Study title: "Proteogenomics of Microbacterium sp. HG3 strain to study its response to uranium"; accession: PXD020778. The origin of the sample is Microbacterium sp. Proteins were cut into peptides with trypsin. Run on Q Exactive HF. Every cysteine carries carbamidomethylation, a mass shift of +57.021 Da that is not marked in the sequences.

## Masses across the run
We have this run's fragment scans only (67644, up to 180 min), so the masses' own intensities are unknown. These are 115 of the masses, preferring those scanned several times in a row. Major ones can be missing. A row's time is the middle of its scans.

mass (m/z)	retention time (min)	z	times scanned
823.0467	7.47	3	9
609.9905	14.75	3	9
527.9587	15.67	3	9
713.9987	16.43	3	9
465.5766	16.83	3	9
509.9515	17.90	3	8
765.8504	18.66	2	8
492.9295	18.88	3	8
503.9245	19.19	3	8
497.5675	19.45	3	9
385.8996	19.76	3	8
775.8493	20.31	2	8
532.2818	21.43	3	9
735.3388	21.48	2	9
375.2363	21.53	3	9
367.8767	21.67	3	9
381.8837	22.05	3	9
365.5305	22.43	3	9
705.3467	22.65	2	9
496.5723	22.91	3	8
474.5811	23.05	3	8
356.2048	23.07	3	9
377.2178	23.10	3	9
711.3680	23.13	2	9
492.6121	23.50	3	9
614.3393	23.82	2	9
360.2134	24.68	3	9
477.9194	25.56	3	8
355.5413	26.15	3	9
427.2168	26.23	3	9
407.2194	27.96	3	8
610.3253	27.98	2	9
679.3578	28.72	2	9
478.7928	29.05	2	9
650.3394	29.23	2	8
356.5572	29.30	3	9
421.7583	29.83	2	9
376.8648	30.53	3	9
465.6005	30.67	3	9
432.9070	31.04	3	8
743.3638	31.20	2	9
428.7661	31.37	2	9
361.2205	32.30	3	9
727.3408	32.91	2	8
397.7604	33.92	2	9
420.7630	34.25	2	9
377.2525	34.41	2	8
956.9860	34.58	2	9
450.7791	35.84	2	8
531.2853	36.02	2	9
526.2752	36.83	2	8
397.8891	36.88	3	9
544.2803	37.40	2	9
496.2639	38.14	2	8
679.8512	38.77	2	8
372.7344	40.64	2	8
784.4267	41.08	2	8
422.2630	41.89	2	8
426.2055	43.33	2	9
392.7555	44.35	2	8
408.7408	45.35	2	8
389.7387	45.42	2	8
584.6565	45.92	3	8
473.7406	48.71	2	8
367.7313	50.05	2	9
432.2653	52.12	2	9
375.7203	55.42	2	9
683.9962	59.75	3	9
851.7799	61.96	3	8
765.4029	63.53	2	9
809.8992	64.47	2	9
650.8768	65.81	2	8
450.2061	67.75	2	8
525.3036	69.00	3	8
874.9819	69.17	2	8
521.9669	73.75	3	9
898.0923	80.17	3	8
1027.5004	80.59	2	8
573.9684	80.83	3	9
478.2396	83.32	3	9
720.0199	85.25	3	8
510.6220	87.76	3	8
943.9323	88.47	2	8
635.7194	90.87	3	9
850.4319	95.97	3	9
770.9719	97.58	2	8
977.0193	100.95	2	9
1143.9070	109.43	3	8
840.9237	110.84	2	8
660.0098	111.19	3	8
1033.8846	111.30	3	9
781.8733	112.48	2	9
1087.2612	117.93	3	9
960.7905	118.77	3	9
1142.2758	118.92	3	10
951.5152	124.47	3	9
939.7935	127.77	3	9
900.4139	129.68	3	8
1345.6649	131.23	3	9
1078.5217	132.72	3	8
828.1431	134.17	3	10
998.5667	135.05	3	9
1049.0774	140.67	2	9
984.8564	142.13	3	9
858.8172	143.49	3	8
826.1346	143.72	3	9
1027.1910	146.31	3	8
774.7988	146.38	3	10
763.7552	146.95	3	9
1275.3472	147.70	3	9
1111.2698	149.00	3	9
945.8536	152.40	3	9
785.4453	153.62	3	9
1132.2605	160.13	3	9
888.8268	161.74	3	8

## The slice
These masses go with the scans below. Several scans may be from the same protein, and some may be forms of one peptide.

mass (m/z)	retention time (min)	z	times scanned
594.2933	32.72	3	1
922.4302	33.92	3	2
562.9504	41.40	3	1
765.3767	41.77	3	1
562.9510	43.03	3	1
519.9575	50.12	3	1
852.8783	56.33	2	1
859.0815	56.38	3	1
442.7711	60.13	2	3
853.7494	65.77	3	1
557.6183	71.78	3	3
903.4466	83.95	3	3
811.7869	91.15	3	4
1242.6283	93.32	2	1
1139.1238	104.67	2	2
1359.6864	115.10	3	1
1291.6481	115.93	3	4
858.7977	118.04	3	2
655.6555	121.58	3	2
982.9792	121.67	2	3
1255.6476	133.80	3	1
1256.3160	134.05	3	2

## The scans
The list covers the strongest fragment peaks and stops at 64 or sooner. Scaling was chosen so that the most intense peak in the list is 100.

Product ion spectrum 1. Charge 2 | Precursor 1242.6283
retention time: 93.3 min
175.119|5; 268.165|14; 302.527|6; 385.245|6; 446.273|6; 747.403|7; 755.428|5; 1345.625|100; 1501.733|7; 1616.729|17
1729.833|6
Peaks accounted for: 175.119 [y1], 446.273 [y4], 747.403 [y7], 1345.625 [y13], 1501.733 [y15], 1616.729 [y16], 1729.833 [y17], 385.245 [b4], 755.428 [b7], 268.165 [b3-18]
Proposed sequence: ATLVLQEIDGVPEAADDSVDASLR 90%

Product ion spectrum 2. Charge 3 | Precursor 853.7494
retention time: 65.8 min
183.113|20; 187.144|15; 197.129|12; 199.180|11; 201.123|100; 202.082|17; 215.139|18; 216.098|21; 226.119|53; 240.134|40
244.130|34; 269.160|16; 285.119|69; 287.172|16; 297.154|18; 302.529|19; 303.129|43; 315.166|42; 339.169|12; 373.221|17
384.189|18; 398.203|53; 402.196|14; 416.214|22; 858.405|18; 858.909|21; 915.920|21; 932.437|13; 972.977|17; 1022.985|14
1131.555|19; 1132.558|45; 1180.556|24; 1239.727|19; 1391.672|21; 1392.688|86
Peaks accounted for: 858.405 [y14^2], 915.920 [y15^2], 1022.985 [y17^2], 201.123 [b2], 315.166 [b4], 402.196 [b5], 183.113 [b2-18], 240.134 [b3-18], 297.154 [b4-18], 384.189 [b5-18], 287.172 [a4], 202.082 [int. GGS], 216.098 [int. TGG], 303.129 [int. TGGS], 858.909 [y14^2+i]
Proposed sequence: VTGGSITLDGEELTHLSEREMER 90%

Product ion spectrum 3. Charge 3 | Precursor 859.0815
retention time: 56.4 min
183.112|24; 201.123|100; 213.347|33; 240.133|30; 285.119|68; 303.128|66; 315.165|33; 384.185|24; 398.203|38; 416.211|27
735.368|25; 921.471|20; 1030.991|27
Compared with scan 2, the neutral mass is about 16.00 Da heavier. Shared peaks include scan 2's b2 and b4. Moved by the same mass, divided by the ion's charge: scan 2's y17^2 to 1030.991.
Peaks accounted for: 1030.991 [y17^2], 201.123 [b2], 315.165 [b4], 183.112 [b2-18], 240.133 [b3-18], 384.185 [b5-18], 303.128 [int. TGGS]
Proposed sequence: VTGGSITLDGEELTHLSEREM(+15.99)ER 60%; or something unlisted 40%

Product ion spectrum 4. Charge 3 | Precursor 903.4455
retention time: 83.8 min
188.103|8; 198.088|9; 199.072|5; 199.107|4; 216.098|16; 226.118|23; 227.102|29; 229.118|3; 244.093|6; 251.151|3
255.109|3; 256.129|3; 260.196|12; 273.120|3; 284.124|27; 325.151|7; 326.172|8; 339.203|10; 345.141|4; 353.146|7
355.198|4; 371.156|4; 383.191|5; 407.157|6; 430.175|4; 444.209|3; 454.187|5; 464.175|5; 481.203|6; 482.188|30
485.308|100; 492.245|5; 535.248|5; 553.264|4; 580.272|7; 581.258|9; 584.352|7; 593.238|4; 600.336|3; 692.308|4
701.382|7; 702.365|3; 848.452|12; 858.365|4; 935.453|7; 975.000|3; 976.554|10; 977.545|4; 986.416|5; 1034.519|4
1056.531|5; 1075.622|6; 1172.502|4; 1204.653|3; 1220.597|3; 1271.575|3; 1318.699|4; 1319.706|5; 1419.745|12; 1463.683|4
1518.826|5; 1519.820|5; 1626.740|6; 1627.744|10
Peaks accounted for: 260.196 [y2], 485.308 [y4], 600.336 [y5], 701.382 [y6], 848.452 [y7], 976.554 [y8], 1075.622 [y9], 1204.653 [y10], 1318.699 [y11], 1419.745 [y12], 1518.826 [y13], 216.098 [b2], 273.120 [b3], 198.088 [b2-18], 199.072 [b2-17], 255.109 [b3-18], 353.146 [b4-17], 481.203 [b5-18], 482.188 [b5-17], 580.272 [b6-18], 581.258 [b6-17], 858.365 [b8-18], 986.416 [b9-18], 1172.502 [b10-18], 1271.575 [b11-18], 188.103 [a2], 199.107 [int. PE-28], 226.118 [int. PQ], 227.102 [int. PE], 229.118 [int. EV], 244.093 [int. DQ], 284.124 [int. GPE], 326.172 [int. PEV], 339.203 [int. PQI], 345.141 [int. TNE], 371.156 [int. SGPE], 383.191 [int. GPEV], 407.157 [int. YDQ], 430.175 [int. DQW], 444.209 [int. VTNE], 492.245 [int. KFTD], 593.238 [int. YDQW], 1319.706 [y11+i], 1519.820 [y13+i]
Proposed sequence: QSGPEVYDQWVTNEVKFTDPQIK 99%

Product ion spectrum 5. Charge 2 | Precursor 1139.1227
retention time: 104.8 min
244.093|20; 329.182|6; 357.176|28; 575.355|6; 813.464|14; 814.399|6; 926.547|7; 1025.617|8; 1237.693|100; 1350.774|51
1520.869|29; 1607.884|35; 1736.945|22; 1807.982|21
Peaks accounted for: 575.355 [y5], 813.464 [y7], 926.547 [y8], 1025.617 [y9], 1237.693 [y11], 1350.774 [y12], 1520.869 [y14], 1607.884 [y15], 1736.945 [y16], 1807.982 [y17], 244.093 [b3], 357.176 [b4], 814.399 [b9], 329.182 [a4]
Proposed sequence: GGELLAESGILPDVLHTSLLSR 50%; or GGELLAESGLLPDVLHTSLLSR 50%
I/L variants: identical fragment masses.

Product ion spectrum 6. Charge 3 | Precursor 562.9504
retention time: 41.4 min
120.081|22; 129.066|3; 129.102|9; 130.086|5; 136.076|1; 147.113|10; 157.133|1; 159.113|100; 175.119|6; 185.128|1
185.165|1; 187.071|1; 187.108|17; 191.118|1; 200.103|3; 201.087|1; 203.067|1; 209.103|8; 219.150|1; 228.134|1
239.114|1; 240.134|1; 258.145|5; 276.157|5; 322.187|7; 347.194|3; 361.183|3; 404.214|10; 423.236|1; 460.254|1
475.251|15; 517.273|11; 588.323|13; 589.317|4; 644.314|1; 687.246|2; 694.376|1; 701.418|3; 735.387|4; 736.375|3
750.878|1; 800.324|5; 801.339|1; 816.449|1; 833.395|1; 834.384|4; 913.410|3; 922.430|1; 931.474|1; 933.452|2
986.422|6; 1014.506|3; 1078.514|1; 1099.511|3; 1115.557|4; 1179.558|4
Peaks accounted for: 147.113 [y1], 276.157 [y2], 347.194 [y3], 404.214 [y4], 475.251 [y5], 701.418 [y7], 816.449 [y8], 931.474 [y9], 1078.514 [y10], 1179.558 [y11], 750.878 [y14^2], 187.108 [b2], 986.422 [b9], 1099.511 [b10], 129.102 [y1-18], 130.086 [y1-17], 258.145 [y2-18], 1014.506 [y10-64], 1115.557 [y11-64], 922.430 [b9-64], 159.113 [a2], 129.066 [int. AG], 157.133 [int. IA-28], 185.128 [int. IA], 200.103 [int. AGA], 201.087 [int. AE], 209.103 [int. AH], 239.114 [int. HT], 322.187 [int. IAH], 423.236 [int. IAHT]
Proposed sequence: SVIAHTM(+15.99)DDLLAGAEK 99%

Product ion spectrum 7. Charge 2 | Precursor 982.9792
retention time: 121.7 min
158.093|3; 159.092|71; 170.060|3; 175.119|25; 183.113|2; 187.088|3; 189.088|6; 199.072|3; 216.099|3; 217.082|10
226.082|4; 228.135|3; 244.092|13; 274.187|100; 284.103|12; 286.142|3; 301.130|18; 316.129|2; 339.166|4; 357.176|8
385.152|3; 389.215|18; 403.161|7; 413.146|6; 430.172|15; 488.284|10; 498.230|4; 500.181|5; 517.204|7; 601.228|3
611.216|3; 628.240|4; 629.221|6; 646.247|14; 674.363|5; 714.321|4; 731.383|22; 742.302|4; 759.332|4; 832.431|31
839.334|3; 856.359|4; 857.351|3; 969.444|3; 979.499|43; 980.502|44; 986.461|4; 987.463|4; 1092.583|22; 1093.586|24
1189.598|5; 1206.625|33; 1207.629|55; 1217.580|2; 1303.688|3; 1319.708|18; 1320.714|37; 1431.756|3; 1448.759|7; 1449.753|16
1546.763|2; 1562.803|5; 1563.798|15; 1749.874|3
Peaks accounted for: 175.119 [y1], 274.187 [y2], 389.215 [y3], 488.284 [y4], 674.363 [y5], 731.383 [y6], 832.431 [y7], 979.499 [y8], 1092.583 [y9], 1206.625 [y10], 1319.708 [y11], 1448.759 [y12], 1562.803 [y13], 217.082 [b2], 403.161 [b3], 517.204 [b4], 646.247 [b5], 759.332 [b6], 986.461 [b8], 158.093 [y1-17], 1189.598 [y10-17], 199.072 [b2-18], 385.152 [b3-18], 500.181 [b4-17], 628.240 [b5-18], 629.221 [b5-17], 742.302 [b6-17], 189.088 [a2], 216.099 [int. NE-28], 226.082 [int. NE-18], 228.135 [int. LN], 244.092 [int. NE], 301.130 [int. WN], 316.129 [int. EW], 339.166 [int. NEL-18], 357.176 [int. NEL], 430.172 [int. EWN], 159.092 [Imm-W], 980.502 [y8+i], 987.463 [b8+i], 1093.586 [y9+i]
Proposed sequence: SEWNELNLFTGWVDVR 99%

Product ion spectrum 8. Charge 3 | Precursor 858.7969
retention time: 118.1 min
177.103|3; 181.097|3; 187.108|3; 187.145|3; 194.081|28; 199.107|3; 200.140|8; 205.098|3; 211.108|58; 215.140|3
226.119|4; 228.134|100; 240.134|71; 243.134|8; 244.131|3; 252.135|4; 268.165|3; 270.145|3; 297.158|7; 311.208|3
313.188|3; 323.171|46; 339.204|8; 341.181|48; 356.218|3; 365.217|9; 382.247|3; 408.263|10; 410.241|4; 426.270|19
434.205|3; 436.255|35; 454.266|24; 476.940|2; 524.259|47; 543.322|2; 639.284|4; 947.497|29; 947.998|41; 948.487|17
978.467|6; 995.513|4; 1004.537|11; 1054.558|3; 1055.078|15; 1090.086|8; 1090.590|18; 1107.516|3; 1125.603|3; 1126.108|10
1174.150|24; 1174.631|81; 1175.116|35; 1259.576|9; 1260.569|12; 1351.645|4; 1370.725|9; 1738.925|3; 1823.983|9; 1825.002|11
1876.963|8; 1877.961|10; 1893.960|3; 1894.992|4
Peaks accounted for: 524.259 [y3], 639.284 [y4], 995.513 [y7], 1893.960 [y15], 947.497 [y15^2], 1054.558 [y17^2], 1090.086 [y18^2], 1125.603 [y19^2], 1174.150 [y20^2], 228.134 [b2], 978.467 [y7-17], 1107.516 [y8-17], 1351.645 [y10-17], 1876.963 [y15-17], 211.108 [b2-17], 200.140 [a2], 226.119 [int. AAT-18], 240.134 [int. PAA], 244.131 [int. AAT], 297.158 [int. QPA], 341.181 [int. PAAT], 454.266 [int. PAATL], 947.998 [y15^2+i], 1090.590 [y18^2+i], 1877.961 [y15-17+i]
Proposed sequence: VQPAATLPTTLLMLETVRDWYR 90%

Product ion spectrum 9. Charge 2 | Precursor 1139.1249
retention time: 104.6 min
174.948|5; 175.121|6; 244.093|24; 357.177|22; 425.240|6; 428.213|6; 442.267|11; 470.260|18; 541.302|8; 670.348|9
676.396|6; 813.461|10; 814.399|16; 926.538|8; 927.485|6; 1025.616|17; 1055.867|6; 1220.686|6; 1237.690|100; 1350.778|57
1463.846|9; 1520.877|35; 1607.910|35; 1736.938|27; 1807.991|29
Peaks accounted for: 175.121 [y1], 676.396 [y6], 813.461 [y7], 926.538 [y8], 1025.616 [y9], 1237.690 [y11], 1350.778 [y12], 1463.846 [y13], 1520.877 [y14], 1607.910 [y15], 1736.938 [y16], 1807.991 [y17], 244.093 [b3], 357.177 [b4], 470.260 [b5], 541.302 [b6], 670.348 [b7], 814.399 [b9], 927.485 [b10], 1220.686 [y11-17], 442.267 [a5], 425.240 [int. LPDV]
Proposed sequence: GGELLAESGILPDVLHTSLLSR 50%; or GGELLAESGLLPDVLHTSLLSR 50%
I/L variants: identical fragment masses.

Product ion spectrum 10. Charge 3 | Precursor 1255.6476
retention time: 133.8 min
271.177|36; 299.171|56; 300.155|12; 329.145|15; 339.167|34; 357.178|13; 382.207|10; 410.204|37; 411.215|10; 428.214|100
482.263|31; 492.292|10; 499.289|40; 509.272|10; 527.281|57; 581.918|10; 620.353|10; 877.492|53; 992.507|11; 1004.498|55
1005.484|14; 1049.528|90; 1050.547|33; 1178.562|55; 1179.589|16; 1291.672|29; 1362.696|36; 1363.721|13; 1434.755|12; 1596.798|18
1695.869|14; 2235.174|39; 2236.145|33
Peaks accounted for: 492.292 [y4], 620.353 [y5], 877.492 [y8], 992.507 [y9], 1049.528 [y10], 1178.562 [y11], 1291.672 [y12], 1362.696 [y13], 1596.798 [y15], 1695.869 [y16], 2235.174 [y21], 299.171 [b4], 428.214 [b5], 527.281 [b6], 410.204 [b5-18], 509.272 [b6-18], 271.177 [a4], 499.289 [a6], 300.155 [int. AVE]
Proposed sequence: GAAVEVPSPSWLAQHPTLDIVYAALEGDSAVQAFVR 90%

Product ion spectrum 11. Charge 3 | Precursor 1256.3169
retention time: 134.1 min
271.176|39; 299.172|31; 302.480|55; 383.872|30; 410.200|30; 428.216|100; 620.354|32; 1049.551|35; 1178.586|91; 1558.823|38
Peaks accounted for: 620.354 [y5], 1049.551 [y10], 1178.586 [y11], 299.172 [b4], 428.216 [b5], 271.176 [a4]
Proposed sequence: GAAVEVPSPSWLAQHPTLDIVYAALEGDSAVQAFVR selected as M+2 60%; or something unlisted 40%

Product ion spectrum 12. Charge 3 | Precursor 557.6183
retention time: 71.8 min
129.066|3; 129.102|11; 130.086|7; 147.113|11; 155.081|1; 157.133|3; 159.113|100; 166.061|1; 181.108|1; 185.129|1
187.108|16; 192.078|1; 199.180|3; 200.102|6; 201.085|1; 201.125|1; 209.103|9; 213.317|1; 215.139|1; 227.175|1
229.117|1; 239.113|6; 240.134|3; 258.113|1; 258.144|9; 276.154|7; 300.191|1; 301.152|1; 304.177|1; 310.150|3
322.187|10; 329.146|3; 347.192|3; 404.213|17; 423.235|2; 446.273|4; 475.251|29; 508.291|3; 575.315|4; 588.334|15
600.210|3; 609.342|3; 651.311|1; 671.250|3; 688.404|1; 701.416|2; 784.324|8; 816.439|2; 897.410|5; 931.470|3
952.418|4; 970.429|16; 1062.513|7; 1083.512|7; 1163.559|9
Against scan 6, the neutral mass is about 16.00 Da lighter. The peaks in common include that scan's y1, y2, y3, y4, y5, y7, y8 and y9. Shifted by that mass: scan 6's b9 to 970.429, b10 to 1083.512, y10 to 1062.513, y11 to 1163.559.
Peaks accounted for: 147.113 [y1], 276.154 [y2], 347.192 [y3], 404.213 [y4], 475.251 [y5], 588.334 [y6], 701.416 [y7], 816.439 [y8], 931.470 [y9], 1062.513 [y10], 1163.559 [y11], 187.108 [b2], 300.191 [b3], 508.291 [b5], 970.429 [b9], 1083.512 [b10], 129.102 [y1-18], 130.086 [y1-17], 258.144 [y2-18], 952.418 [b9-18], 159.113 [a2], 129.066 [int. AG], 157.133 [int. IA-28], 181.108 [int. AH-28], 185.129 [int. IA], 199.180 [int. LL-28], 200.102 [int. AGA], 201.085 [int. AE], 201.125 [int. DL-28], 209.103 [int. AH], 227.175 [int. LL], 229.117 [int. DL], 239.113 [int. HT], 310.150 [int. AHT], 322.187 [int. IAH], 329.146 [int. AGAE], 423.235 [int. IAHT]
Proposed sequence: SVIAHTMDDLLAGAEK 99%

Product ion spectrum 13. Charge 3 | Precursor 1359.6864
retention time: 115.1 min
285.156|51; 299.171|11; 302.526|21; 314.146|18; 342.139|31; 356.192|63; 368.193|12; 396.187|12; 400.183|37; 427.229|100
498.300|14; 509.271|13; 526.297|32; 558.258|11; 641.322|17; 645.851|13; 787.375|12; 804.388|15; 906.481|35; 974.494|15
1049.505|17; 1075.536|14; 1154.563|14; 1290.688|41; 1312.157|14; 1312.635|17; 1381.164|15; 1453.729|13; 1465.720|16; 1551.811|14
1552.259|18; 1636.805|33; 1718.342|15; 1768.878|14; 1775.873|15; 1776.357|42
Peaks accounted for: 906.481 [y8], 1290.688 [y11], 645.851 [y11^2], 1312.635 [y23^2], 1381.164 [y24^2], 1552.259 [y28^2], 1776.357 [y32^2], 356.192 [b3], 427.229 [b4], 526.297 [b5], 641.322 [b6], 804.388 [b7], 974.494 [b9], 1075.536 [b10], 1453.729 [b14], 1768.878 [b17], 509.271 [b5-17], 787.375 [b7-17], 1636.805 [b16-17], 498.300 [a5], 285.156 [int. NAV], 314.146 [int. QNA], 400.183 [int. NAVD]
Proposed sequence: LQNAVDYGLTAGIHSLDSTEVATW(+15.99)LDRVEAGNLYVNR 35%; or something unlisted 65%

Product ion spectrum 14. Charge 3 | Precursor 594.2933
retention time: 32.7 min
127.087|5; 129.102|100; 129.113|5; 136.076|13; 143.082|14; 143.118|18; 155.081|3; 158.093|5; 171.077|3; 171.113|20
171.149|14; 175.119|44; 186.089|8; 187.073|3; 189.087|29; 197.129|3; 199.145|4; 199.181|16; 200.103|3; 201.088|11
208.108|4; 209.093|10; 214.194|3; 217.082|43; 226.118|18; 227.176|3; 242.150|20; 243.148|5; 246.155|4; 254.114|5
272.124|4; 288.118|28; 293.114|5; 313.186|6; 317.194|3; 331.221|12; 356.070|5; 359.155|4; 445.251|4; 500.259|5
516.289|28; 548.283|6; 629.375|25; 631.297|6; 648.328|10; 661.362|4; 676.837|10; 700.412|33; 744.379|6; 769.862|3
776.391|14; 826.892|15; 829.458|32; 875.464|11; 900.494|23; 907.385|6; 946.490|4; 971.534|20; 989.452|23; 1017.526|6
Peaks accounted for: 175.119 [y1], 331.221 [y2], 648.328 [y5], 676.837 [y11^2], 769.862 [y13^2], 826.892 [y14^2], 243.148 [b2], 907.385 [b8], 158.093 [y1-17], 500.259 [y4-17], 631.297 [y5-17], 744.379 [y6-17], 226.118 [b2-17], 129.113 [Imm-R], 136.076 [Imm-Y]
Proposed sequence: KNADGEYELIMGERR 60%; or KNGEGEYELIMGERR 30%
Different peptides fit this precursor.

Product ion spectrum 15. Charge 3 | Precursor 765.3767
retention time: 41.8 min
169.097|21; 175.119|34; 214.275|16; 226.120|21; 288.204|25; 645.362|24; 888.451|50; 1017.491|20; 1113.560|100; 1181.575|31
Peaks accounted for: 175.119 [y1], 288.204 [y2], 645.362 [y5], 888.451 [y7], 1113.560 [y9], 169.097 [b2], 1181.575 [b10], 1017.491 [b9-17], 226.120 [int. PQ]
Proposed sequence: APIHDRENTFPQQDLDELR 90%

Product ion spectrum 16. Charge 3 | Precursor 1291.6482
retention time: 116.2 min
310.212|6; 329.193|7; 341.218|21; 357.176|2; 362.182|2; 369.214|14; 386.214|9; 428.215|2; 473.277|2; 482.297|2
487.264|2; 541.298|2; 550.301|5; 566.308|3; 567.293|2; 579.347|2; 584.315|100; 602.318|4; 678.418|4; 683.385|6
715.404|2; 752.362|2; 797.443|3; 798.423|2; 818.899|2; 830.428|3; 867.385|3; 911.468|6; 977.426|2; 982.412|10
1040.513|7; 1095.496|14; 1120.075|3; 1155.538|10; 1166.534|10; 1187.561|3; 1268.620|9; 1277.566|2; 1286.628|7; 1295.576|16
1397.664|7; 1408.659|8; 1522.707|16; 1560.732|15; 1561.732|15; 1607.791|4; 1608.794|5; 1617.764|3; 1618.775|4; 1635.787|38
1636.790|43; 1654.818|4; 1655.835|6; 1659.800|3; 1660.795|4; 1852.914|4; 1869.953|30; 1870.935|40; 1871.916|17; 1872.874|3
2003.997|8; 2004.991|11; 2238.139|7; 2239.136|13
Peaks accounted for: 329.193 [y3], 386.214 [y4], 487.264 [y5], 584.315 [y6], 683.385 [y7], 911.468 [y9], 1040.513 [y10], 1155.538 [y11], 1268.620 [y12], 1397.664 [y13], 1560.732 [y14], 1659.800 [y15], 2238.139 [y21], 550.301 [b5], 752.362 [b7], 867.385 [b8], 982.412 [b9], 1095.496 [b10], 1166.534 [b11], 1295.576 [b12], 1408.659 [b13], 1522.707 [b14], 1635.787 [b15], 2003.997 [b19], 566.308 [y6-18], 567.293 [y6-17], 1852.914 [y17-17], 362.182 [b3-18], 1277.566 [b12-18], 1617.764 [b15-18], 1636.790 [b30-17^2], 1607.791 [a15], 310.212 [int. PLV], 341.218 [int. LNI], 357.176 [int. ELN], 369.214 [int. IPTG], 428.215 [int. AELN], 473.277 [int. PLVY], 579.347 [int. PTGIPL], 602.318 [int. PLVYE], 715.404 [int. PLVYEL], 1561.732 [y14+i], 1608.794 [a15+i], 1618.775 [b15-18+i], 1660.795 [y15+i], 2004.991 [b19+i], 2239.136 [y21+i]
Proposed sequence: HLEGISDDDIAELNIPTGIPLVYELDENNVPTGPGR 99%

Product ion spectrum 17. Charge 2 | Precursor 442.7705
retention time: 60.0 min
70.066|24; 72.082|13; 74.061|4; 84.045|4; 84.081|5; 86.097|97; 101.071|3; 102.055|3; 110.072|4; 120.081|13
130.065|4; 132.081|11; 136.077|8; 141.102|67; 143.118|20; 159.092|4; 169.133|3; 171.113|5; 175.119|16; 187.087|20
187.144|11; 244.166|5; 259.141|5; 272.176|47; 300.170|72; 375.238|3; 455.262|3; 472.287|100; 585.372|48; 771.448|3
Peaks accounted for: 175.119 [y1], 375.238 [y3], 472.287 [y4], 585.372 [y5], 771.448 [y6], 300.170 [b2], 259.141 [y2-17], 455.262 [y4-17], 272.176 [a2], 70.066 [Imm-P], 72.082 [Imm-V], 74.061 [Imm-T], 86.097 [Imm-L/I], 159.092 [Imm-W]
Proposed sequence: LWIPVTR 99%

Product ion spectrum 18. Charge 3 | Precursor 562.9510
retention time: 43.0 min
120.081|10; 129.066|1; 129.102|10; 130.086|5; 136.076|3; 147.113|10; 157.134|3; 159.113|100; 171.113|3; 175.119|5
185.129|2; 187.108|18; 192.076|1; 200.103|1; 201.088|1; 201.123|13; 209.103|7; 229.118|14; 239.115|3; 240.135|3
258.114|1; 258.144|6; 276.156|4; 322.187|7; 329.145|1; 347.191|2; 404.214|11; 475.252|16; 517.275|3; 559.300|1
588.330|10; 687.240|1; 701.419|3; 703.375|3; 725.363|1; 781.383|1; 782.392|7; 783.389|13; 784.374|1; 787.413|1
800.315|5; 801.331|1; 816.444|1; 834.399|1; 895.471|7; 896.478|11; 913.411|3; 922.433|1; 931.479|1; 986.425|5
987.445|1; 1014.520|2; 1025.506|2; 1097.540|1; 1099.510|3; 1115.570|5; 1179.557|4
Same precursor as scan 6, but 2 min later. Shared peaks include that scan's y2, y3, y4, y5, y7, y8, y9 and y11.
Peaks accounted for: 147.113 [y1], 276.156 [y2], 347.191 [y3], 404.214 [y4], 475.252 [y5], 588.330 [y6], 701.419 [y7], 816.444 [y8], 931.479 [y9], 1179.557 [y11], 187.108 [b2], 986.425 [b9], 1099.510 [b10], 129.102 [y1-18], 130.086 [y1-17], 258.144 [y2-18], 922.433 [b9-64], 159.113 [a2], 129.066 [int. AG], 157.134 [int. IA-28], 185.129 [int. IA], 200.103 [int. AGA], 201.088 [int. AE], 201.123 [int. DL-28], 209.103 [int. AH], 229.118 [int. DL], 239.115 [int. HT], 322.187 [int. IAH], 329.145 [int. AGAE]
Proposed sequence: SVIAHTM(+15.99)DDLLAGAEK 99%

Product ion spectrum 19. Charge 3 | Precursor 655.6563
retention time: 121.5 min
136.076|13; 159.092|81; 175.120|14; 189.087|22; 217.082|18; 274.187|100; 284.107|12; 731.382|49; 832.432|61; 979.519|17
The same neutral mass as scan 7, at another charge and at about the same time. Recurring here: that scan's b2, y1, y2, y6 and y7.
Peaks accounted for: 175.120 [y1], 274.187 [y2], 731.382 [y6], 832.432 [y7], 217.082 [b2], 189.087 [a2], 159.092 [Imm-W]
Proposed sequence: SEWNELNLFTGWVDVR 90%

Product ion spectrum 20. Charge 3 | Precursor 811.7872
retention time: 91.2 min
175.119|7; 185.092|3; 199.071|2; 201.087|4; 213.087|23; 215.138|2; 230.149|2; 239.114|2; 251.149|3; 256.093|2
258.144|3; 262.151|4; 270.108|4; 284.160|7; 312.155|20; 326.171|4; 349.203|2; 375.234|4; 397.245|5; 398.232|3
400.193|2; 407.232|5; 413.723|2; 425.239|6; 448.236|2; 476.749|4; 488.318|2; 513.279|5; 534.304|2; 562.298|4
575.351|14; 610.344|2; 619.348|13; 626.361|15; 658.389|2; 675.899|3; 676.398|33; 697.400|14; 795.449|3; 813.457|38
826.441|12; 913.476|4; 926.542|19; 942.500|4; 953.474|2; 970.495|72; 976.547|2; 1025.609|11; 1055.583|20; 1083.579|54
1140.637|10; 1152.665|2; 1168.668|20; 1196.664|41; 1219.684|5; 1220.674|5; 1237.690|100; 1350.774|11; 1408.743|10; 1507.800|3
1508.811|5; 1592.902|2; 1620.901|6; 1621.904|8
Peaks accounted for: 175.119 [y1], 262.151 [y2], 375.234 [y3], 488.318 [y4], 575.351 [y5], 676.398 [y6], 813.457 [y7], 407.232 [y7^2], 926.542 [y8], 1025.609 [y9], 1140.637 [y10], 1237.690 [y11], 619.348 [y11^2], 1350.774 [y12], 400.193 [b4], 513.279 [b5], 626.361 [b6], 697.400 [b7], 349.203 [b7^2], 826.441 [b8], 413.723 [b8^2], 913.476 [b9], 970.495 [b10], 1083.579 [b11], 1196.664 [b12], 1408.743 [b14], 1507.800 [b15], 1620.901 [b16], 658.389 [y6-18], 795.449 [y7-18], 1219.684 [y11-18], 610.344 [y11-18^2], 448.236 [b9-18^2], 953.474 [b10-17], 476.749 [b10-18^2], 942.500 [a10], 1055.583 [a11], 1168.668 [a12], 1592.902 [a16], 185.092 [int. PD-28], 201.087 [int. AE], 213.087 [int. PD], 239.114 [int. HT], 251.149 [int. LH], 258.144 [int. SGI], 312.155 [int. PDV], 326.171 [int. LPD], 425.239 [int. LPDV], 562.298 [int. PDVLH], 1508.811 [b15+i], 1621.904 [b16+i]
Proposed sequence: RGGELLAESGILPDVLHTSLLSR 50%; or RGGELLAESGLLPDVLHTSLLSR 50%
I/L variants: identical fragment masses.

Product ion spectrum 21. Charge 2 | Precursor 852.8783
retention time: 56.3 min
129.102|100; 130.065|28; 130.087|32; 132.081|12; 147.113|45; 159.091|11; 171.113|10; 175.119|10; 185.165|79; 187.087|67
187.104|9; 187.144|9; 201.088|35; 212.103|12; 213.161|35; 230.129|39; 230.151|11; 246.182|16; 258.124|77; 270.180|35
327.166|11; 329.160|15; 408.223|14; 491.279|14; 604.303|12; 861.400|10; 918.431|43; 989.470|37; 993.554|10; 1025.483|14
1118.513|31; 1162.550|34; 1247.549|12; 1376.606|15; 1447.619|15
Peaks accounted for: 147.113 [y1], 246.182 [y2], 604.303 [y5], 861.400 [y7], 918.431 [y8], 989.470 [y9], 1118.513 [y10], 1247.549 [y11], 1376.606 [y12], 1447.619 [y13], 258.124 [b2], 329.160 [b3], 129.102 [y1-18], 130.087 [y1-17], 230.129 [a2], 201.088 [int. AE], 159.091 [Imm-W]
Proposed sequence: AWAEEEAGEQGWDVK 99%
Probable co-eluting peptide: IVGLDTKPGATVEIHFQSGDSTGVK, 3+, precursor 852.78. Ions: 213.161 [b2], 270.180 [b3], 491.279 [y5], 1025.483 [y10], 1162.550 [y11]

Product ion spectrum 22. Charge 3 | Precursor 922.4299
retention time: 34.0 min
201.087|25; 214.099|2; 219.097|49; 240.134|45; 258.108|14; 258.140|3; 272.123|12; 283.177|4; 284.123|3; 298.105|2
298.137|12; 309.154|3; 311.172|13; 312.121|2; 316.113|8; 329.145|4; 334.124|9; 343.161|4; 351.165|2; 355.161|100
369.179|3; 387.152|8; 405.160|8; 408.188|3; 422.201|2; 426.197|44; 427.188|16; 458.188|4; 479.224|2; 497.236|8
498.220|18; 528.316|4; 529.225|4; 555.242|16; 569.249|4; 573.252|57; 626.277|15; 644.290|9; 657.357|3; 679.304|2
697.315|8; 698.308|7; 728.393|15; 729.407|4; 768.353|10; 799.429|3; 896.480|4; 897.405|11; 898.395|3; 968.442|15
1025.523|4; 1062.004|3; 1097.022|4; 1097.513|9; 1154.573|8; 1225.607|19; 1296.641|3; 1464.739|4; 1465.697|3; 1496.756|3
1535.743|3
Peaks accounted for: 219.097 [y2], 334.124 [y3], 405.160 [y4], 573.252 [y6], 644.290 [y7], 201.087 [b2], 528.316 [b5], 657.357 [b6], 728.393 [b7], 896.480 [b9], 1025.523 [b10], 1154.573 [b11], 1225.607 [b12], 1464.739 [b15], 1097.022 [b23^2], 316.113 [y3-18], 387.152 [y4-18], 458.188 [y5-18], 555.242 [y6-18], 626.277 [y7-18], 897.405 [y10-18], 311.172 [b3-18], 240.134 [int. APA], 258.108 [int. AAD], 272.123 [int. AEA], 298.137 [int. EAP], 329.145 [int. AAAD], 343.161 [int. AEAA], 355.161 [int. PAAD], 369.179 [int. AEAP], 426.197 [int. PAAAD], 497.236 [int. PAAADA], 498.220 [int. PAEEA]
Proposed sequence: AEKKAEAPAEEAPAAADAEAAEAPAADAE 99%

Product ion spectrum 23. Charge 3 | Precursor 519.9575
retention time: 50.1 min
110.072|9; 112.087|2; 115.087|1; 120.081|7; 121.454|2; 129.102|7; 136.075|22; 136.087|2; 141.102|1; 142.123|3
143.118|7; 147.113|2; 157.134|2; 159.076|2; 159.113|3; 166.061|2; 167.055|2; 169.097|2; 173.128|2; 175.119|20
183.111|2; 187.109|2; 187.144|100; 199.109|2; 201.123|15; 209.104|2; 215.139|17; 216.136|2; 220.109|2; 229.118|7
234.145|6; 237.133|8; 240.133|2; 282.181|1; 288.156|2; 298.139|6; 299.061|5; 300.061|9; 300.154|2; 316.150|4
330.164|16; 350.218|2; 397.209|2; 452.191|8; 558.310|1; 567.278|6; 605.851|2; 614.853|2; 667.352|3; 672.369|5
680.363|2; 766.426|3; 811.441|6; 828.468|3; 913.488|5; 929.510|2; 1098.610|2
Peaks accounted for: 175.119 [y1], 828.468 [y7], 929.510 [y8], 558.310 [y10^2], 614.853 [y11^2], 672.369 [y12^2], 215.139 [b2], 330.164 [b3], 811.441 [y7-17], 605.851 [y11-18^2], 187.144 [a2], 159.076 [int. SA], 159.113 [int. SV-28], 169.097 [int. SV-18], 173.128 [int. LS-28], 183.111 [int. LS-18], 187.109 [int. SV], 199.109 [int. TP], 201.123 [int. LS], 229.118 [int. LD], 288.156 [int. SVT], 298.139 [int. DLS-18], 316.150 [int. DLS], 112.087 [Imm-R-17]
Proposed sequence: TLDLSVTPESAIRR 90%

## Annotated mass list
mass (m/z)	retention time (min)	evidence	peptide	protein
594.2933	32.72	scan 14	KNADGEYELIMGERR (uncertain)	-
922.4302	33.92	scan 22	AEKKAEAPAEEAPAAADAEAAEAPAADAE	-
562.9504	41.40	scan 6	SVIAHTM(+15.99)DDLLAGAEK	-
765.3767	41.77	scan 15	APIHDRENTFPQQDLDELR	-
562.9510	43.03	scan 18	SVIAHTM(+15.99)DDLLAGAEK	-
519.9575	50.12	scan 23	TLDLSVTPESAIRR	-
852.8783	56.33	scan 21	AWAEEEAGEQGWDVK	-
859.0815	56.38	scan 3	VTGGSITLDGEELTHLSEREM(+15.99)ER (uncertain)	-
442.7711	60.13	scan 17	LWIPVTR	Phosphoglyceromutase (A0ACD4B3T7)
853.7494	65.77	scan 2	VTGGSITLDGEELTHLSEREMER	-
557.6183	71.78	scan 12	SVIAHTMDDLLAGAEK	-
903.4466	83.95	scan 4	QSGPEVYDQWVTNEVKFTDPQIK	-
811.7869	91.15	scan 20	RGGELLAESGILPDVLHTSLLSR (I or L uncertain)	Phosphoglyceromutase (A0ACD4B3T7)
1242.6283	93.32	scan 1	ATLVLQEIDGVPEAADDSVDASLR	-
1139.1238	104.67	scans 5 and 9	GGELLAESGILPDVLHTSLLSR (I or L uncertain)	Phosphoglyceromutase (A0ACD4B3T7)
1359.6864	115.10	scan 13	LQNAVDYGLTAGIHSLDSTEVATW(+15.99)LDRVEAGNLYVNR (only a guess)	-
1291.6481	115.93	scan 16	HLEGISDDDIAELNIPTGIPLVYELDENNVPTGPGR	Phosphoglyceromutase (A0ACD4B3T7)
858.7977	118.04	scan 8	VQPAATLPTTLLMLETVRDWYR	-
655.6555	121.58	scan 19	SEWNELNLFTGWVDVR	Phosphoglyceromutase (A0ACD4B3T7)
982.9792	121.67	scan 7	SEWNELNLFTGWVDVR	Phosphoglyceromutase (A0ACD4B3T7)
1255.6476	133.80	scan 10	GAAVEVPSPSWLAQHPTLDIVYAALEGDSAVQAFVR	-
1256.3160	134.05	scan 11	GAAVEVPSPSWLAQHPTLDIVYAALEGDSAVQAFVR selected as M+2 (uncertain)	-

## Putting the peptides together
- Scans 5, 7, 9, 16, 17, 19 and 20: 5 peptides of Phosphoglyceromutase (NMQ05_13720, A0ACD4B3T7, Microbacterium maritypicum). These scans cover residues 15-30, 41-63, 78-84 and 194-229 of its 249 residues.